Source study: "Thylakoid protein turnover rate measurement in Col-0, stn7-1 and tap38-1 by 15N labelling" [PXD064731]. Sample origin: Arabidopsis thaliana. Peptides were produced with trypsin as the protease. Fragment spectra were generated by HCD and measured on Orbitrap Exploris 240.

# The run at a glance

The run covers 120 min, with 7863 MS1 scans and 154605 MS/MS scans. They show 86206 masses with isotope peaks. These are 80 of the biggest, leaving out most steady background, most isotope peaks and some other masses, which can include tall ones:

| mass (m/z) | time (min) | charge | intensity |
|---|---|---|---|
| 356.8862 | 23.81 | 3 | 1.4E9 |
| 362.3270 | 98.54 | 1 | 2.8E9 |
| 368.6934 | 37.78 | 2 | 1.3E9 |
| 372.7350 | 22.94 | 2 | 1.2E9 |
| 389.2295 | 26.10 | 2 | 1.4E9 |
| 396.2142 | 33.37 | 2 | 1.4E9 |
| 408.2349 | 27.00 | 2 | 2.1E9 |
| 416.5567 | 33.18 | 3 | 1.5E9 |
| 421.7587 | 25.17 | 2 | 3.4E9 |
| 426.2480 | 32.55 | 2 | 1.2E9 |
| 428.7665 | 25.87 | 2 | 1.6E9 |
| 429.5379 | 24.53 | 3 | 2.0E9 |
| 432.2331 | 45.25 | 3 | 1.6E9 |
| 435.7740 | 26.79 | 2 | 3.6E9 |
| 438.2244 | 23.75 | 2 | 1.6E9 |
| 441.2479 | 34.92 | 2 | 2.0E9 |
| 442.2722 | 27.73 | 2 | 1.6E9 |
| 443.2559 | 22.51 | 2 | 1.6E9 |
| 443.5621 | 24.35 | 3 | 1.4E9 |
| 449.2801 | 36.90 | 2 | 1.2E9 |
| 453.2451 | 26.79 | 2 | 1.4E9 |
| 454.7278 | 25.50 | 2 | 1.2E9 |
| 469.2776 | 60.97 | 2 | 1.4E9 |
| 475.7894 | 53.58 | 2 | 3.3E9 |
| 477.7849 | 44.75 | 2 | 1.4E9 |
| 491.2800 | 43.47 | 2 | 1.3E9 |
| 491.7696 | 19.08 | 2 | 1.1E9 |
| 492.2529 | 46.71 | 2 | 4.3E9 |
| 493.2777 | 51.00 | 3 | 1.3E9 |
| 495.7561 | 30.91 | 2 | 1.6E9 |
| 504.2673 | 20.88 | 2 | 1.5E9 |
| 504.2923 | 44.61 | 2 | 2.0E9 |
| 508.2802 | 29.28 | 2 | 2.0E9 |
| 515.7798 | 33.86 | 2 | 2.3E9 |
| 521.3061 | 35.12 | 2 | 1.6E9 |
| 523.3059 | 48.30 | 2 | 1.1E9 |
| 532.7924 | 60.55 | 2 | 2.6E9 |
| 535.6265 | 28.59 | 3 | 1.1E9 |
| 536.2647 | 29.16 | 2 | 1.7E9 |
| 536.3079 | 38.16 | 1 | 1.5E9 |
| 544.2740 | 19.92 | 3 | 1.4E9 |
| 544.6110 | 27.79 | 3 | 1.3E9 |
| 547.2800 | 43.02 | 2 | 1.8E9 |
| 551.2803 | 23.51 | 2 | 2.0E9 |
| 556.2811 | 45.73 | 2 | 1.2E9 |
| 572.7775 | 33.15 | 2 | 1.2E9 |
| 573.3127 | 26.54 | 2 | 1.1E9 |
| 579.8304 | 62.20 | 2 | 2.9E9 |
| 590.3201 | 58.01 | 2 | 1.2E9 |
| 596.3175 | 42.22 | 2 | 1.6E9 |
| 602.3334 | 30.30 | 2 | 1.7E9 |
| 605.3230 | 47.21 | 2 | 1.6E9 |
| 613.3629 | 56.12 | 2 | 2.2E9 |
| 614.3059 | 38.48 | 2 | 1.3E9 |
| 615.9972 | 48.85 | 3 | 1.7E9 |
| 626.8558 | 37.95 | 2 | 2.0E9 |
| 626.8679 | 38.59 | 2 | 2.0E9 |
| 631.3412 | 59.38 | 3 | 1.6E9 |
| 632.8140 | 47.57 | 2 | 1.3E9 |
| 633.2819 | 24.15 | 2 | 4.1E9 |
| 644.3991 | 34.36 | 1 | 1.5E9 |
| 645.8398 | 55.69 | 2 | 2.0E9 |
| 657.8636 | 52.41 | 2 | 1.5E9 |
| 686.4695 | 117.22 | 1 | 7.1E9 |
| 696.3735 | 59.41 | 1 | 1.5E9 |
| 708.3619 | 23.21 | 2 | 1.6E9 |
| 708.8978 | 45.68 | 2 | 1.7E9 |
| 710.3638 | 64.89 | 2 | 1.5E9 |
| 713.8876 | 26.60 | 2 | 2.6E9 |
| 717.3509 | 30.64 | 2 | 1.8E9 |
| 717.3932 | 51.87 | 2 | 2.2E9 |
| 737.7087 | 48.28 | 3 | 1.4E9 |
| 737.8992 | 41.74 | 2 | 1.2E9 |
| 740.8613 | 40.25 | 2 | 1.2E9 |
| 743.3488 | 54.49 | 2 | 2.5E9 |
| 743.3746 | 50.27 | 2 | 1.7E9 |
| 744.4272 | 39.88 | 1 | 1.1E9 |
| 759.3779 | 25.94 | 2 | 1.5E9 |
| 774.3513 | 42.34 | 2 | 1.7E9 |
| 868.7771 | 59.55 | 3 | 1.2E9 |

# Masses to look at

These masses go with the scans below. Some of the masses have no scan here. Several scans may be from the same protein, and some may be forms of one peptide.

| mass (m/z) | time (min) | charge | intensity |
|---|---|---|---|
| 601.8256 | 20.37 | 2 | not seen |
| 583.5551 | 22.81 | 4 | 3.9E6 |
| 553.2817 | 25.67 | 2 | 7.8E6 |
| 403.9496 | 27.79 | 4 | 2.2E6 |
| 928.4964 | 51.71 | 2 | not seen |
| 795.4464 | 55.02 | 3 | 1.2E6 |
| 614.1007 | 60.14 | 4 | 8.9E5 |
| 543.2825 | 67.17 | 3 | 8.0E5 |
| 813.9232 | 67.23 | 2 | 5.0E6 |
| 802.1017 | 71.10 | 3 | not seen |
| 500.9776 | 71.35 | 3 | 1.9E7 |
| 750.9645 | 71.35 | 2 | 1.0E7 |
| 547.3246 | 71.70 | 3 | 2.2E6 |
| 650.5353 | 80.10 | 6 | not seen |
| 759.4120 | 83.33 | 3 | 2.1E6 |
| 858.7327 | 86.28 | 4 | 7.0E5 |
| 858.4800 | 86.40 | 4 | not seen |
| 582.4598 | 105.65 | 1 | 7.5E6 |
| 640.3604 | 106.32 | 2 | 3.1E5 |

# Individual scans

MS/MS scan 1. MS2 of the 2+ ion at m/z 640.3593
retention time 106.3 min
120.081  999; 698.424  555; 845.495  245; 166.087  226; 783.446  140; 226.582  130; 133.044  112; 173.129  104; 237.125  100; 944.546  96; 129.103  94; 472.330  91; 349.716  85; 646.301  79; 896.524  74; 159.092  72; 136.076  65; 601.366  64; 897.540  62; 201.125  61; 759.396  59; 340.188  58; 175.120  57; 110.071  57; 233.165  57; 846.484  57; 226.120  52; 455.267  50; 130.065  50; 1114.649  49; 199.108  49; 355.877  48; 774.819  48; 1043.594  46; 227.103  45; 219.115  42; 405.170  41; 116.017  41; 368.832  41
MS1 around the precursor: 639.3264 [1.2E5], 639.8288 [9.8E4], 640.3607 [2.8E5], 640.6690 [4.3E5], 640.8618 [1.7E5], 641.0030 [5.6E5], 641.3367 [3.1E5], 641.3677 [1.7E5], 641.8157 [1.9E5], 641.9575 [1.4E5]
Match: LPPFITNLFAF
Reliability: 99%
Annotation:
| m/z | ion |
|---|---|
| 120.08 | F immonium |
| 166.09 | y1 |
| 219.12 | y2-H2O |
| 237.13 | y2 |
| 455.27 | b4 |
| 783.45 | b7 |
| 896.52 | b8 |
| 1043.59 | b9 |
| 1114.65 | b10 |

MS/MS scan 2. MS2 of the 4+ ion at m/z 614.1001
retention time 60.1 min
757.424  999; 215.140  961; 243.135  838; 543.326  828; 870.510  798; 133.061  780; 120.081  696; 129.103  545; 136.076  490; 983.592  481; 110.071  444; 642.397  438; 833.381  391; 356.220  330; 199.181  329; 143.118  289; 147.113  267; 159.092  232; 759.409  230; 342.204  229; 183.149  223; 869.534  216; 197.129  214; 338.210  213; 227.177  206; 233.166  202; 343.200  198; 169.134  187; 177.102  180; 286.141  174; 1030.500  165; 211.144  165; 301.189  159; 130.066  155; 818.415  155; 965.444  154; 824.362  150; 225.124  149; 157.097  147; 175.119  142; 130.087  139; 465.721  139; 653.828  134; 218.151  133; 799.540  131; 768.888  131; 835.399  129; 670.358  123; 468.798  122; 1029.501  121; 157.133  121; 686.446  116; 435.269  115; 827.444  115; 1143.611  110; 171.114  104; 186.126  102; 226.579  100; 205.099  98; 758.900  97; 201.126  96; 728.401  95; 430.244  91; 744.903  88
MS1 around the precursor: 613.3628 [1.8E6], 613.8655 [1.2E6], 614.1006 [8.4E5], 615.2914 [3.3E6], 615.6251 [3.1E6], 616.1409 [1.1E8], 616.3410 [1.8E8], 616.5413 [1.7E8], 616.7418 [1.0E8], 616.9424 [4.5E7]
Match: YYREPDKSGPLPLHLLEILAK picked at isotope +1
Reliability: 90%
Annotation:
| m/z | ion |
|---|---|
| 110.07 | H immonium |
| 129.10 | y1-H2O |
| 130.09 | y1-NH3 |
| 136.08 | Y immonium |
| 147.11 | y1 |
| 201.13 | y2-NH3 |
| 218.15 | y2 |
| 468.80 | y8²⁺ |
| 653.83 | b11²⁺ |
| 670.36 | b17³⁺ |
| 686.45 | y6 |
| 758.90 | b13²⁺ |
| 759.41 | b13²⁺ M+1 |
| 799.54 | y7 |
| 818.42 | b14-H2O²⁺ |
| 824.36 | b6 |

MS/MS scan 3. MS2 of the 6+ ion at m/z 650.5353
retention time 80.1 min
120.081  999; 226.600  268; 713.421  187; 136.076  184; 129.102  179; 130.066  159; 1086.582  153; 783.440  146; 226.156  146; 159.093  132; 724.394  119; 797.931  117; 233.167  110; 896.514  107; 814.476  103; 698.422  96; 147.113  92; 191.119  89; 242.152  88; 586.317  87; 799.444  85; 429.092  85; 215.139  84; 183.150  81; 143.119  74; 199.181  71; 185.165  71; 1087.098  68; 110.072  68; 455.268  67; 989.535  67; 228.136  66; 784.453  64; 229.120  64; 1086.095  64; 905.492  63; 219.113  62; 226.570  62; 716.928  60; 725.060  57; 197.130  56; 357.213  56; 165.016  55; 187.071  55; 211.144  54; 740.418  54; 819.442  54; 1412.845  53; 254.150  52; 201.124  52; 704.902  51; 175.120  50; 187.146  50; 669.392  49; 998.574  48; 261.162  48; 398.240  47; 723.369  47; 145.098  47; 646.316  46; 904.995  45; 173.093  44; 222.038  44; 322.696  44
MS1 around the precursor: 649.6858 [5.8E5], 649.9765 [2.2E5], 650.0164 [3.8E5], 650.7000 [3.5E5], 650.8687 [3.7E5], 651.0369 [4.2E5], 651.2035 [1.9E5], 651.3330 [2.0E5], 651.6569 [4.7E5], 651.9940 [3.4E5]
Against scan 1, this peptide measures about 2618.46 Da heavier. The peaks in common include scan 1's b4, b7 and b8.
Match: LPPFITNLFAFLQPKPPPATIDANAPKPTGEKEPLK
Reliability: 90%
Annotation:
| m/z | ion |
|---|---|
| 120.08 | F immonium |
| 129.10 | y1-H2O |
| 147.11 | y1 |
| 183.15 | a2 |
| 211.14 | b2 |
| 455.27 | b4 |
| 669.39 | b6 |
| 704.90 | y13²⁺ |
| 724.39 | y21³⁺ |
| 740.42 | y14²⁺ |
| 783.44 | b7 |
| 797.93 | y15²⁺ |
| 799.44 | y23³⁺ |
| 896.51 | b8 |
| 905.00 | y17²⁺ |
| 905.49 | y17²⁺ M+1 |
| 1086.10 | y21²⁺ |
| 1087.10 | b20-H2O²⁺ |

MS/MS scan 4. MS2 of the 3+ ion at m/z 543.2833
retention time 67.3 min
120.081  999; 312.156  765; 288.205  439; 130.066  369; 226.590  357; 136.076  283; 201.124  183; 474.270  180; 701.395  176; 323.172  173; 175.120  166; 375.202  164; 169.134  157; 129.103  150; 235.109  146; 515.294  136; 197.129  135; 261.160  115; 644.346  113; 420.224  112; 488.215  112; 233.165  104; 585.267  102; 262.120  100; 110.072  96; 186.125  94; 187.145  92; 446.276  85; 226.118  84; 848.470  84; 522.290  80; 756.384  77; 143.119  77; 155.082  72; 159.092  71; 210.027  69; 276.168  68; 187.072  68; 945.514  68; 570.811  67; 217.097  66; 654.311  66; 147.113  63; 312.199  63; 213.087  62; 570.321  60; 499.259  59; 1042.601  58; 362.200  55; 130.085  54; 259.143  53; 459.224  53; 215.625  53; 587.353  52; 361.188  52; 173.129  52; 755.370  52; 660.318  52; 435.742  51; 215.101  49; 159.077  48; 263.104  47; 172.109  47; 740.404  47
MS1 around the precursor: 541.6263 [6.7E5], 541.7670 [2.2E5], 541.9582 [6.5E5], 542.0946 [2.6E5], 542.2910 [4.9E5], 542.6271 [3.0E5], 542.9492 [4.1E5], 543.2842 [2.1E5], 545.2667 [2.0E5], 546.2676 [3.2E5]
Match: FDPGAPPPFNLADIR picked at isotope +1
Reliability: 99%
Annotation:
| m/z | ion |
|---|---|
| 120.08 | F immonium |
| 175.12 | y1 |
| 226.12 | int(PGA) |
| 235.11 | a2 |
| 263.10 | b2 |
| 288.21 | y2 |
| 323.17 | int(PGAP) |
| 375.20 | int(FNL) |
| 420.22 | int(PGAPP) |
| 474.27 | y4 |
| 488.22 | b5 |
| 570.32 | y10²⁺ |
| 585.27 | b6 |
| 587.35 | y5 |
| 701.40 | y6 |
| 848.47 | y7 |
| 945.51 | y8 |

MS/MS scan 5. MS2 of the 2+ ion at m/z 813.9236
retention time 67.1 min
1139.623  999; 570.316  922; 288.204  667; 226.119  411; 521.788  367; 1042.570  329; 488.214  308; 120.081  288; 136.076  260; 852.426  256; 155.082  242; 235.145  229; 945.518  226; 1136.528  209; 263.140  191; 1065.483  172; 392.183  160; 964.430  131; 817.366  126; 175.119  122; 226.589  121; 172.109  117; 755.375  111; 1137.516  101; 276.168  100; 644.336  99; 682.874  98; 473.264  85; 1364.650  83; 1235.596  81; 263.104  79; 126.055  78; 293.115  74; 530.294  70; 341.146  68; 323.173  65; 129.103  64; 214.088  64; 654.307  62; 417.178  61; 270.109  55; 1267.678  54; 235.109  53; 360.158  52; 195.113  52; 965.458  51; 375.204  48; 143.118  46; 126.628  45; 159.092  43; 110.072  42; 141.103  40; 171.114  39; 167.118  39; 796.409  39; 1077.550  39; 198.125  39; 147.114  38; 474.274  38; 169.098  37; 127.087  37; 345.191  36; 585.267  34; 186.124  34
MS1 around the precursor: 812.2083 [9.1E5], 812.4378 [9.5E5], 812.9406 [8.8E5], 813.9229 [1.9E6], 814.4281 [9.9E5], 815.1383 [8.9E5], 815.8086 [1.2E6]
Match: FDPGAPPPFNLADIR
Reliability: 99%
Annotation:
| m/z | ion |
|---|---|
| 120.08 | F immonium |
| 127.09 | int(PG-CO) |
| 141.10 | int(AP-CO) |
| 155.08 | int(PG) |
| 167.12 | int(PP-CO) |
| 169.10 | int(AP) |
| 175.12 | y1 |
| 195.11 | int(PP) |
| 226.12 | int(PGA) |
| 235.11 | a2 |
| 263.10 | b2 |
| 270.11 | int(DPG) |
| 288.20 | y2 |
| 323.17 | int(PGAP) |
| 341.15 | int(DPGA) |
| 360.16 | b3 |
| 375.20 | int(FNL) |
| 417.18 | b4 |
| 473.26 | y8²⁺ |
| 474.27 | y4 |
| 488.21 | b5 |
| 521.79 | y9²⁺ |
| 570.32 | y10²⁺ |
| 585.27 | b6 |
| 682.87 | y13²⁺ |
| 945.52 | y8 |
| 1042.57 | y9 |
| 1136.53 | b11-NH3 |
| 1139.62 | y10 |
| 1267.68 | y12 |

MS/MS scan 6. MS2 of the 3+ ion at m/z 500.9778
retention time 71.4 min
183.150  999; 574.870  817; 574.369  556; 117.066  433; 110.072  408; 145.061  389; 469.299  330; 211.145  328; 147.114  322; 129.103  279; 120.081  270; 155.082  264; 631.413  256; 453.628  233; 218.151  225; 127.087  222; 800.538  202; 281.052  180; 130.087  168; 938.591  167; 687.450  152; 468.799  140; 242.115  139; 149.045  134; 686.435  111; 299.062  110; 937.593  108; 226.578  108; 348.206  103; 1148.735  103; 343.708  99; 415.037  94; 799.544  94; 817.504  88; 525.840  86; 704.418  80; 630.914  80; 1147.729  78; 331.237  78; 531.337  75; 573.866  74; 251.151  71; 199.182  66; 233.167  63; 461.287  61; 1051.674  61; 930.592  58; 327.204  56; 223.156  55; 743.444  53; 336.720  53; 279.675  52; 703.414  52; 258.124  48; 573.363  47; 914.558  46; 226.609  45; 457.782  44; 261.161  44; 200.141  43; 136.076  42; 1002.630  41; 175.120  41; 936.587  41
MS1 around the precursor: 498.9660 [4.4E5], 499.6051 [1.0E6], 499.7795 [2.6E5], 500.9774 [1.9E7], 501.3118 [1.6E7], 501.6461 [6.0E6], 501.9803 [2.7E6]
Match: SGPLPLHLLEILAK
Reliability: 99%
Annotation:
| m/z | ion |
|---|---|
| 110.07 | H immonium |
| 117.07 | a2 |
| 129.10 | y1-H2O |
| 130.09 | y1-NH3 |
| 145.06 | b2 |
| 147.11 | y1 |
| 200.14 | y2-H2O |
| 218.15 | y2 |
| 242.12 | b3 |
| 331.24 | y3 |
| 348.21 | int(PLH) |
| 461.29 | int(LPLH) |
| 468.80 | y8²⁺ |
| 573.36 | y5 |
| 573.87 | y10²⁺ |
| 574.37 | int(PLHLL) |
| 703.41 | int(PLHLLE) |
| 936.59 | y8 |

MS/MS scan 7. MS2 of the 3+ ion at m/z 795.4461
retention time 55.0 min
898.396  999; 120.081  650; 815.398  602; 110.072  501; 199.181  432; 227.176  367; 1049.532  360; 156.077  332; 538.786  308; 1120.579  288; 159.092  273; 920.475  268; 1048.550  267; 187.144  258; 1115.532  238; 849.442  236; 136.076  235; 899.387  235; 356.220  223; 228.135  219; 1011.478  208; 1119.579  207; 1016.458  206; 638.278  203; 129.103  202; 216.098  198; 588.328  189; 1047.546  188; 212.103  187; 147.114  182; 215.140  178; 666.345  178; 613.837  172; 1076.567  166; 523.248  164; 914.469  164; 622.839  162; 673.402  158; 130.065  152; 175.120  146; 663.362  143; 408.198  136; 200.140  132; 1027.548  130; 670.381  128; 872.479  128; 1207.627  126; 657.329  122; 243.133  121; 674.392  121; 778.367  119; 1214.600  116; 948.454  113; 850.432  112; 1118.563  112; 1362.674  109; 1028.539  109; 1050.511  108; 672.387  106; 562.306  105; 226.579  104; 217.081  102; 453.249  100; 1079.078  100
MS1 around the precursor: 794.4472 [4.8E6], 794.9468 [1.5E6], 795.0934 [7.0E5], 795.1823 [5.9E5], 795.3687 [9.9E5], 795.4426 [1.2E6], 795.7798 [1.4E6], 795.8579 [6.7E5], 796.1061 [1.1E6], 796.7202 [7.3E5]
Match: LNSVVGHLLHSSILVPYHGWR
Reliability: 90%
Annotation:
| m/z | ion |
|---|---|
| 110.07 | H immonium |
| 136.08 | Y immonium |
| 159.09 | W immonium |
| 175.12 | y1 |
| 200.14 | a2 |
| 228.14 | b2 |
| 408.20 | y6²⁺ |
| 562.31 | y9-NH3²⁺ |
| 613.84 | b12-H2O²⁺ |
| 622.84 | b12²⁺ |
| 670.38 | b13-H2O²⁺ |
| 815.40 | y6 |
| 914.47 | y7 |
| 1027.55 | y8 |
| 1079.08 | y19²⁺ |

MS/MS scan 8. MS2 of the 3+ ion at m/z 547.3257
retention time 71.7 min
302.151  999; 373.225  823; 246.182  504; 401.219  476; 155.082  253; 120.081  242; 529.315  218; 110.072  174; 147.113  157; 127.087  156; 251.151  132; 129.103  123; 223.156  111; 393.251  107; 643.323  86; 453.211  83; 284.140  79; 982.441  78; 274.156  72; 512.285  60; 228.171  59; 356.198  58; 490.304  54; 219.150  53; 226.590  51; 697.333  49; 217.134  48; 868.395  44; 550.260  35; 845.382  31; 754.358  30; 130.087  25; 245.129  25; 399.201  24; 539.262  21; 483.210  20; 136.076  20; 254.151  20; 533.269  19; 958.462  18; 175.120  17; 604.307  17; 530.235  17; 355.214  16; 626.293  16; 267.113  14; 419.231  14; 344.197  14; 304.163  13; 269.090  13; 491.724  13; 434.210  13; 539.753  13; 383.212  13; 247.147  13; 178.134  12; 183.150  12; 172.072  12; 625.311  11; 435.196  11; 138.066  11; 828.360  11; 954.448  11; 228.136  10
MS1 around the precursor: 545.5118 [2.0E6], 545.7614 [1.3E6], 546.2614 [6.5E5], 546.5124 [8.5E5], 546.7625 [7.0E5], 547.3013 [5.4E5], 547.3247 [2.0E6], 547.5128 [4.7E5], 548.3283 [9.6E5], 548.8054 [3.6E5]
Match: no confident match

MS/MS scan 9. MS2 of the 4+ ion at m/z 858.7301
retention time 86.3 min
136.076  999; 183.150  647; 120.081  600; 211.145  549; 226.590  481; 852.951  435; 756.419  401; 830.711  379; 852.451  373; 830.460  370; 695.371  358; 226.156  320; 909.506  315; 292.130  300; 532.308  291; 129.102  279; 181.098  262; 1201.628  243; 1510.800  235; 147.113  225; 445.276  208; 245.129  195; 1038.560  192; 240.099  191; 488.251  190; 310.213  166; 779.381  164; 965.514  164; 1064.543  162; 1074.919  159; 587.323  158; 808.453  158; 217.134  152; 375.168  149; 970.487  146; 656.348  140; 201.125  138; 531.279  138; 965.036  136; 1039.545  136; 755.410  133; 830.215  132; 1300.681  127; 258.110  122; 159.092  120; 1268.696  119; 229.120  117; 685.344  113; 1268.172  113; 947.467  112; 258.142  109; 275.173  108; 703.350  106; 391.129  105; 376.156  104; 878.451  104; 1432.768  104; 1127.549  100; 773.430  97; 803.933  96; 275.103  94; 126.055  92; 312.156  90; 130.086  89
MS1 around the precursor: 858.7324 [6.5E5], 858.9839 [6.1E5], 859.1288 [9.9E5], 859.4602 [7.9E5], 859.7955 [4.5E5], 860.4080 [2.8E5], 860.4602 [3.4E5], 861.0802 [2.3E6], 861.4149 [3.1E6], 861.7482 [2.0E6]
Match: LPPFITNLFAFLQPKPPPATIDANAPKPTGEK picked at isotope +1
Reliability: 80%
Could also be: LPPFITN(deam)LFAFLQPKPPPATIDANAPKPTGEK (5%)
Annotation (top candidate):
| m/z | ion |
|---|---|
| 120.08 | F immonium |
| 129.10 | y1-H2O |
| 130.09 | y1-NH3 |
| 147.11 | y1 |
| 183.15 | a2 |
| 211.15 | b2 |
| 258.14 | y2-H2O |
| 531.28 | y5 |
| 755.41 | y15²⁺ |
| 756.42 | y7 |
| 803.93 | y16²⁺ |
| 852.45 | y17²⁺ |
| 852.95 | y17²⁺ M+1 |
| 965.04 | y19²⁺ |
| 1127.55 | y11 |
| 1268.17 | y24²⁺ |

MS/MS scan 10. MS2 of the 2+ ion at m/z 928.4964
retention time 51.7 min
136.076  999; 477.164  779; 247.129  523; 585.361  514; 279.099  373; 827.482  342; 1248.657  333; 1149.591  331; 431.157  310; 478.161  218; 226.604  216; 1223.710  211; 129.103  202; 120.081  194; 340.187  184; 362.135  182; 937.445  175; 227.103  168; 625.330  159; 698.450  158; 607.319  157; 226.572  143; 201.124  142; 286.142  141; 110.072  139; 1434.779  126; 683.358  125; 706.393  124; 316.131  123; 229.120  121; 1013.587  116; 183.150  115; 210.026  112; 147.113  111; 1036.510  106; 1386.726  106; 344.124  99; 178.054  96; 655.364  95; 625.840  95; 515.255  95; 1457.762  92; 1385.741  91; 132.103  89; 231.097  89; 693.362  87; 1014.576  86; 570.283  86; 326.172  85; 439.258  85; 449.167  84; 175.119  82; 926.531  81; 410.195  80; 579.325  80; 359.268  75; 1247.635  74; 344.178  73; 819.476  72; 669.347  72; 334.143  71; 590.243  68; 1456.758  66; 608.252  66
Match: DVALAHVLVYEAPSASGR picked at isotope +1
Reliability: 90%
Annotation:
| m/z | ion |
|---|---|
| 110.07 | H immonium |
| 136.08 | Y immonium |
| 175.12 | y1 |
| 286.14 | b3 |
| 579.33 | a6 |
| 607.32 | b6 |
| 693.36 | y13²⁺ |
| 706.39 | b7 |
| 819.48 | b8 |
| 937.45 | y9 |
| 1036.51 | y10 |
| 1149.59 | y11 |
| 1248.66 | y12 |
| 1385.74 | y13 |
| 1456.76 | y14 |
| 1457.76 | y14 M+1 |

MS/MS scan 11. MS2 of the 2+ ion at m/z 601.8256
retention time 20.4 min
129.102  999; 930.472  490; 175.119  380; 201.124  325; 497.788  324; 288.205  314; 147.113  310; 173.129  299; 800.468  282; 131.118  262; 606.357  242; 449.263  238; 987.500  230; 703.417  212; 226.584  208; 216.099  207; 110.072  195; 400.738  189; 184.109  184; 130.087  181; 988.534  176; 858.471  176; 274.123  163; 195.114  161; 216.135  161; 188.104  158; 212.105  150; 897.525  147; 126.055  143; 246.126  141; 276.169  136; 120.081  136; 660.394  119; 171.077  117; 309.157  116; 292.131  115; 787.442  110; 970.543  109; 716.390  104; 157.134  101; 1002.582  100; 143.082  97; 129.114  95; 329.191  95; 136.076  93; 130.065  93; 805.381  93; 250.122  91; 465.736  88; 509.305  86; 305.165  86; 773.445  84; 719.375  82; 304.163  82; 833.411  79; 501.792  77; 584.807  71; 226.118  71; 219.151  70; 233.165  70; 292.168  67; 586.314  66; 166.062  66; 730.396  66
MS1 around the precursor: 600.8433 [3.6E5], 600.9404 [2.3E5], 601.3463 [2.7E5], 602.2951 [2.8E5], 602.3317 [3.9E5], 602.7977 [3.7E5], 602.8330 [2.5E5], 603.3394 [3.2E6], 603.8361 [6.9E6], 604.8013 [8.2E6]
Match: SKEAALLDAER
Reliability: 90%
Annotation:
| m/z | ion |
|---|---|
| 129.11 | R immonium |
| 175.12 | y1 |
| 216.14 | b2 |
| 304.16 | y2 |
| 716.39 | y6 |
| 787.44 | y7 |
| 858.47 | y8 |
| 987.50 | y9 |

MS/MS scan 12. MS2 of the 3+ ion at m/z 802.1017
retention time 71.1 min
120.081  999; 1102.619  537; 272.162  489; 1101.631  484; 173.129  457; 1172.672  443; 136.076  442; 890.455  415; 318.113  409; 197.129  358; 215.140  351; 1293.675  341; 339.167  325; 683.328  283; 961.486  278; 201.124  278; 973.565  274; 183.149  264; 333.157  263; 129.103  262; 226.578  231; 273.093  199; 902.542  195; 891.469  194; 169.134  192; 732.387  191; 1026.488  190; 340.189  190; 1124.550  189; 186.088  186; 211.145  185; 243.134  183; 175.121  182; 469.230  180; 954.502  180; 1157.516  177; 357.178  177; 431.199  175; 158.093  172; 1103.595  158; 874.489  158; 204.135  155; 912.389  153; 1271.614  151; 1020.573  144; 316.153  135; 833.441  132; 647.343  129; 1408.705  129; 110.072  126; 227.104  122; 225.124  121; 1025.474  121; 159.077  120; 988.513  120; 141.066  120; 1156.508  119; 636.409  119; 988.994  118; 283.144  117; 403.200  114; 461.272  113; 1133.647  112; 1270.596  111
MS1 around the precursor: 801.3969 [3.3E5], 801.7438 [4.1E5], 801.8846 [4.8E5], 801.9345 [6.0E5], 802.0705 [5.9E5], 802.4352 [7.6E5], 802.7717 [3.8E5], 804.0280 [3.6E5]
Match: KSPLPIPTDAIFYAGTGNLLC(cam)R
Reliability: 90%
Annotation:
| m/z | ion |
|---|---|
| 120.08 | F immonium |
| 136.08 | Y immonium |
| 158.09 | y1-NH3 |
| 175.12 | y1 |
| 431.20 | y3-NH3 |
| 636.41 | b6 |
| 732.39 | y6 |
| 833.44 | y7 |
| 890.46 | y8 |
| 961.49 | y9 |
| 1020.57 | b10 |
| 1124.55 | y10 |
| 1133.65 | b11 |
| 1271.61 | y11 |
Probable second peptide in the scan: NAFLMLFTC(cam)AEER, charge 2, m/z 801.38; its peaks: b2 186.09, b3 333.16, y7 912.39, y8 1025.47, y9 1156.51

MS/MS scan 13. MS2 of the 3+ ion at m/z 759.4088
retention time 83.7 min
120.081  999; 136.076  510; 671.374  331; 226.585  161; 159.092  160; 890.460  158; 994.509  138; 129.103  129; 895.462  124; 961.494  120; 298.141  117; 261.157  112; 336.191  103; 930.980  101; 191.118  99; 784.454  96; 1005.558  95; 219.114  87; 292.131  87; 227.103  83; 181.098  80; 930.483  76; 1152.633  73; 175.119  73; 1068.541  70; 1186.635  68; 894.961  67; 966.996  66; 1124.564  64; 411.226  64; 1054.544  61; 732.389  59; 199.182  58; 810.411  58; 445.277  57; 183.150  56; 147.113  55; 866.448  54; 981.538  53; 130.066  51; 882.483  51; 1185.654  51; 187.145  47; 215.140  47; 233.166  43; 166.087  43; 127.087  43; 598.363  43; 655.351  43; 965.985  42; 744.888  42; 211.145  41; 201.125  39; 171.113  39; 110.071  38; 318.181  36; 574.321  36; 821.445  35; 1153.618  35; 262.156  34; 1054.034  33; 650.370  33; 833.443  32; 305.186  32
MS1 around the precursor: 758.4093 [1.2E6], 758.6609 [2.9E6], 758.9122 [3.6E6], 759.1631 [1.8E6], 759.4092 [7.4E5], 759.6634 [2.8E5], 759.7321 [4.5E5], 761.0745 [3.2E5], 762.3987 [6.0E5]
Against scan 12, the neutral mass is about 128.08 Da lighter. The peaks in common include that scan's y1, y6, y7, y8, y9 and y10. Shifted by that mass: scan 12's b11 to 1005.56 (b10 here).
Match: SPLPIPTDAIFYAGTGNLLC(cam)R
Reliability: 90%
Annotation:
| m/z | ion |
|---|---|
| 120.08 | F immonium |
| 136.08 | Y immonium |
| 175.12 | y1 |
| 292.13 | int(YAG) |
| 732.39 | y6 |
| 821.45 | b8 |
| 833.44 | y7 |
| 890.46 | y8 |
| 961.49 | y9 |
| 1005.56 | b10 |
| 1124.56 | y10 |
| 1152.63 | b11 |

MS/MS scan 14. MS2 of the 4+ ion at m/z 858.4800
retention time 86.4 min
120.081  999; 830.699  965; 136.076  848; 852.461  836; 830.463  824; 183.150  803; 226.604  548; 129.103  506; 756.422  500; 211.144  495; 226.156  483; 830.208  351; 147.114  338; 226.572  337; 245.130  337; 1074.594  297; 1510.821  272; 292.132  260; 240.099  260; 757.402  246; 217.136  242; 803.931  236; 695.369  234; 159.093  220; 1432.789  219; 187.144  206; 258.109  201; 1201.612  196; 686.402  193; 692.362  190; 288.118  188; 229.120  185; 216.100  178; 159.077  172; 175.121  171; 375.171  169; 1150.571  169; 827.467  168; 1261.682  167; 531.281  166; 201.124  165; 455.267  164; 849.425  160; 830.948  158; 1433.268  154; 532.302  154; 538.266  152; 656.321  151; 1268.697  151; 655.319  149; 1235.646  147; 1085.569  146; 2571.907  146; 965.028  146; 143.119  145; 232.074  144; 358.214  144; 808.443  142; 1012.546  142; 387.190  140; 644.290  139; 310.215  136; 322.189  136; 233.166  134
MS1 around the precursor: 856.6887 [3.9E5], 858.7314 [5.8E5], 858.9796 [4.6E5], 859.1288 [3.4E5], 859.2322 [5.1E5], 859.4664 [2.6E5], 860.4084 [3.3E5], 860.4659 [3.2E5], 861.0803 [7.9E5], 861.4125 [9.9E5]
Relative to scan 3, this peptide measures about 467.28 Da lighter. Shared peaks include scan 3's b2, b4 and y1. Moved by the same mass, divided by the ion's charge: that scan's y21²⁺ to 852.46 (y17²⁺ here).
Match: LPPFITNLFAFLQPKPPPATIDANAPKPTGEK
Reliability: 90%
Annotation:
| m/z | ion |
|---|---|
| 120.08 | F immonium |
| 129.10 | y1-H2O |
| 147.11 | y1 |
| 183.15 | a2 |
| 211.14 | b2 |
| 288.12 | int(TGE) |
| 358.21 | int(PFI) |
| 455.27 | b4 |
| 531.28 | y5 |
| 756.42 | y7 |
| 803.93 | y16²⁺ |
| 827.47 | y8 |
| 830.21 | y31⁴⁺ |
| 830.46 | y31⁴⁺ M+1 |
| 852.46 | y17²⁺ |
| 965.03 | y19²⁺ |
| 1012.55 | y10 |

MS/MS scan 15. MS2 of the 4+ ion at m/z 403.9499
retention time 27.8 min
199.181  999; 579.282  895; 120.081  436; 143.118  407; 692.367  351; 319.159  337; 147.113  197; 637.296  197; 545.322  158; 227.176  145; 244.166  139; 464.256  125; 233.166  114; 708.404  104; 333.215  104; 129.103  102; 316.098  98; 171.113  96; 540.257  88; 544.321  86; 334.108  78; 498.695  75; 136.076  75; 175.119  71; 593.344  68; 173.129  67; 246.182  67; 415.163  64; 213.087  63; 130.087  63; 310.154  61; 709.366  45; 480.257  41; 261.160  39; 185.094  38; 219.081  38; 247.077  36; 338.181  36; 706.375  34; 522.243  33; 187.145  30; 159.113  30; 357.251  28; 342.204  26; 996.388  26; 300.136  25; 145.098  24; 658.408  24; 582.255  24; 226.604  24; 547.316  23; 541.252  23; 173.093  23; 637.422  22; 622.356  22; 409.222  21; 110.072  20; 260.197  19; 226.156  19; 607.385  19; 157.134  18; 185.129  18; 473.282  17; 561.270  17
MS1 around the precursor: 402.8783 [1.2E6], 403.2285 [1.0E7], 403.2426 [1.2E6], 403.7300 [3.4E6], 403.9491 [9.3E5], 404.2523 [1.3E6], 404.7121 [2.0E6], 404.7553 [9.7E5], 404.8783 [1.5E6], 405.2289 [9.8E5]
Match: GSHYHPDSDLFLPK
Reliability: 90%
Annotation:
| m/z | ion |
|---|---|
| 110.07 | H immonium |
| 120.08 | F immonium |
| 129.10 | y1-H2O |
| 130.09 | y1-NH3 |
| 136.08 | Y immonium |
| 147.11 | y1 |
| 226.16 | y2-H2O |
| 244.17 | y2 |
| 357.25 | y3 |
| 498.70 | b9²⁺ |
| 996.39 | b9 |
Probable second peptide in the scan: LIDMSVK, charge 2, m/z 403.23; its peaks: b2 227.18, y2 246.18, y3 333.22, b3 342.20, y4 464.26, y5 579.28, y6 692.37

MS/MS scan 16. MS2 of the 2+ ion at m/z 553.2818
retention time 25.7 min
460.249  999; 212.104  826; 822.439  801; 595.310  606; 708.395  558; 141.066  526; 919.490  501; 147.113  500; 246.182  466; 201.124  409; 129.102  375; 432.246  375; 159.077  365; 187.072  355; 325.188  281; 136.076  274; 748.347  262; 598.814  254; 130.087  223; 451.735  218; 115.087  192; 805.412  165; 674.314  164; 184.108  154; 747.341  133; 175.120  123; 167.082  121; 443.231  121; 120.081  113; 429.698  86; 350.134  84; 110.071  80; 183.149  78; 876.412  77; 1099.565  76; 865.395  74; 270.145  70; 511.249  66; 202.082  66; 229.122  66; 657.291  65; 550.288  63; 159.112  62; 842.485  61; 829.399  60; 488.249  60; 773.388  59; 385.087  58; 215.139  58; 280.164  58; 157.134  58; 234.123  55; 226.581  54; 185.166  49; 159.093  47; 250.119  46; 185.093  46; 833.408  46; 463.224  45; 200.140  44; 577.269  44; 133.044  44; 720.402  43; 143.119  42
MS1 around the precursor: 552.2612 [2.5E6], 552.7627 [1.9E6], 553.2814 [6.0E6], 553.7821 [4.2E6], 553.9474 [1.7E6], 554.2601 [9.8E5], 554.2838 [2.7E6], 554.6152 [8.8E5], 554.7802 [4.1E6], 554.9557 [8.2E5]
Match: ADPNLYGEVK
Reliability: 99%
Annotation:
| m/z | ion |
|---|---|
| 129.10 | y1-H2O |
| 130.09 | y1-NH3 |
| 136.08 | Y immonium |
| 147.11 | y1 |
| 159.08 | a2 |
| 184.11 | int(PN-CO) |
| 187.07 | b2 |
| 212.10 | int(PN) |
| 246.18 | y2 |
| 325.19 | int(PNL) |
| 350.13 | int(YGE) |
| 432.25 | y4 |
| 451.74 | y8-NH3²⁺ |
| 460.25 | y8²⁺ |
| 488.25 | int(PNLY) |
| 511.25 | b5 |
| 595.31 | y5 |
| 657.29 | b6-NH3 |
| 674.31 | b6 |
| 708.40 | y6 |
| 805.41 | y7-NH3 |
| 822.44 | y7 |
| 919.49 | y8 |

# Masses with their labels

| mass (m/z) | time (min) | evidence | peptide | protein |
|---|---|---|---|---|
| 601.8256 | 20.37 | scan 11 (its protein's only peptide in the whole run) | SKEAALLDAER | MAP70.1 (or a close relative) (rests on one peptide) |
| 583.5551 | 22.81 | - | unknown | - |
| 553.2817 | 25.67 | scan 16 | ADPNLYGEVK | FAD7 |
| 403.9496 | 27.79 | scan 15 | GSHYHPDSDLFLPK | FAD7 (or a close relative) |
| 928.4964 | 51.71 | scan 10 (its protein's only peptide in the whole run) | DVALAHVLVYEAPSASGR picked at isotope +1 | CCR1 (rests on one peptide) |
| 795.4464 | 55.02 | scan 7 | LNSVVGHLLHSSILVPYHGWR | FAD7 |
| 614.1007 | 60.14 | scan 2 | YYREPDKSGPLPLHLLEILAK picked at isotope +1 | FAD7 |
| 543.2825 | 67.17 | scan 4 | FDPGAPPPFNLADIR picked at isotope +1 | FAD7 (or a close relative) |
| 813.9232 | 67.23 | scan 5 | FDPGAPPPFNLADIR | FAD7 (or a close relative) |
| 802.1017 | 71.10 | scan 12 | KSPLPIPTDAIFYAGTGNLLC(cam)R | At1g62020 |
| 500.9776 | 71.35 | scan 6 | SGPLPLHLLEILAK | FAD7 |
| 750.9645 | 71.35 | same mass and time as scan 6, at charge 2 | SGPLPLHLLEILAK | FAD7 |
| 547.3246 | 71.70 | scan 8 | unknown | - |
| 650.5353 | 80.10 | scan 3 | LPPFITNLFAFLQPKPPPATIDANAPKPTGEKEPLK | Uncharacterized protein (A0A384KXG3) |
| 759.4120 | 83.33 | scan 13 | SPLPIPTDAIFYAGTGNLLC(cam)R | At1g62020 |
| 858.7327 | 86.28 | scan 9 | LPPFITNLFAFLQPKPPPATIDANAPKPTGEK picked at isotope +1 (modification uncertain) | Uncharacterized protein (A0A384KXG3) |
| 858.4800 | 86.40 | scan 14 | LPPFITNLFAFLQPKPPPATIDANAPKPTGEK | Uncharacterized protein (A0A384KXG3) |
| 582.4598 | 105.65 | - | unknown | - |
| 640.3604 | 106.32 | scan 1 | LPPFITNLFAF | Uncharacterized protein (A0A384KXG3) |

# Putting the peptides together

- Scans 1, 3, 9 and 14: 3 peptides of Uncharacterized protein (AXX17_At3g46660, A0A384KXG3). These scans cover residues 22-57 of its 145 residues.
- Scans 2, 4, 5, 6, 7, 15 and 16: 6 peptides of sn-2 acyl-lipid omega-3 desaturase (ferredoxin), chloroplastic (FAD7, P46310). These scans cover residues 88-102, 176-196, 257-270, 394-414 and 433-442 of its 446 residues. 2 of the peptides could also come from a close relative.
- Scans 12 and 13: 2 peptides of Coatomer subunit alpha-1 (At1g62020, Q94A40). These scans cover residues 448-469 of its 1216 residues.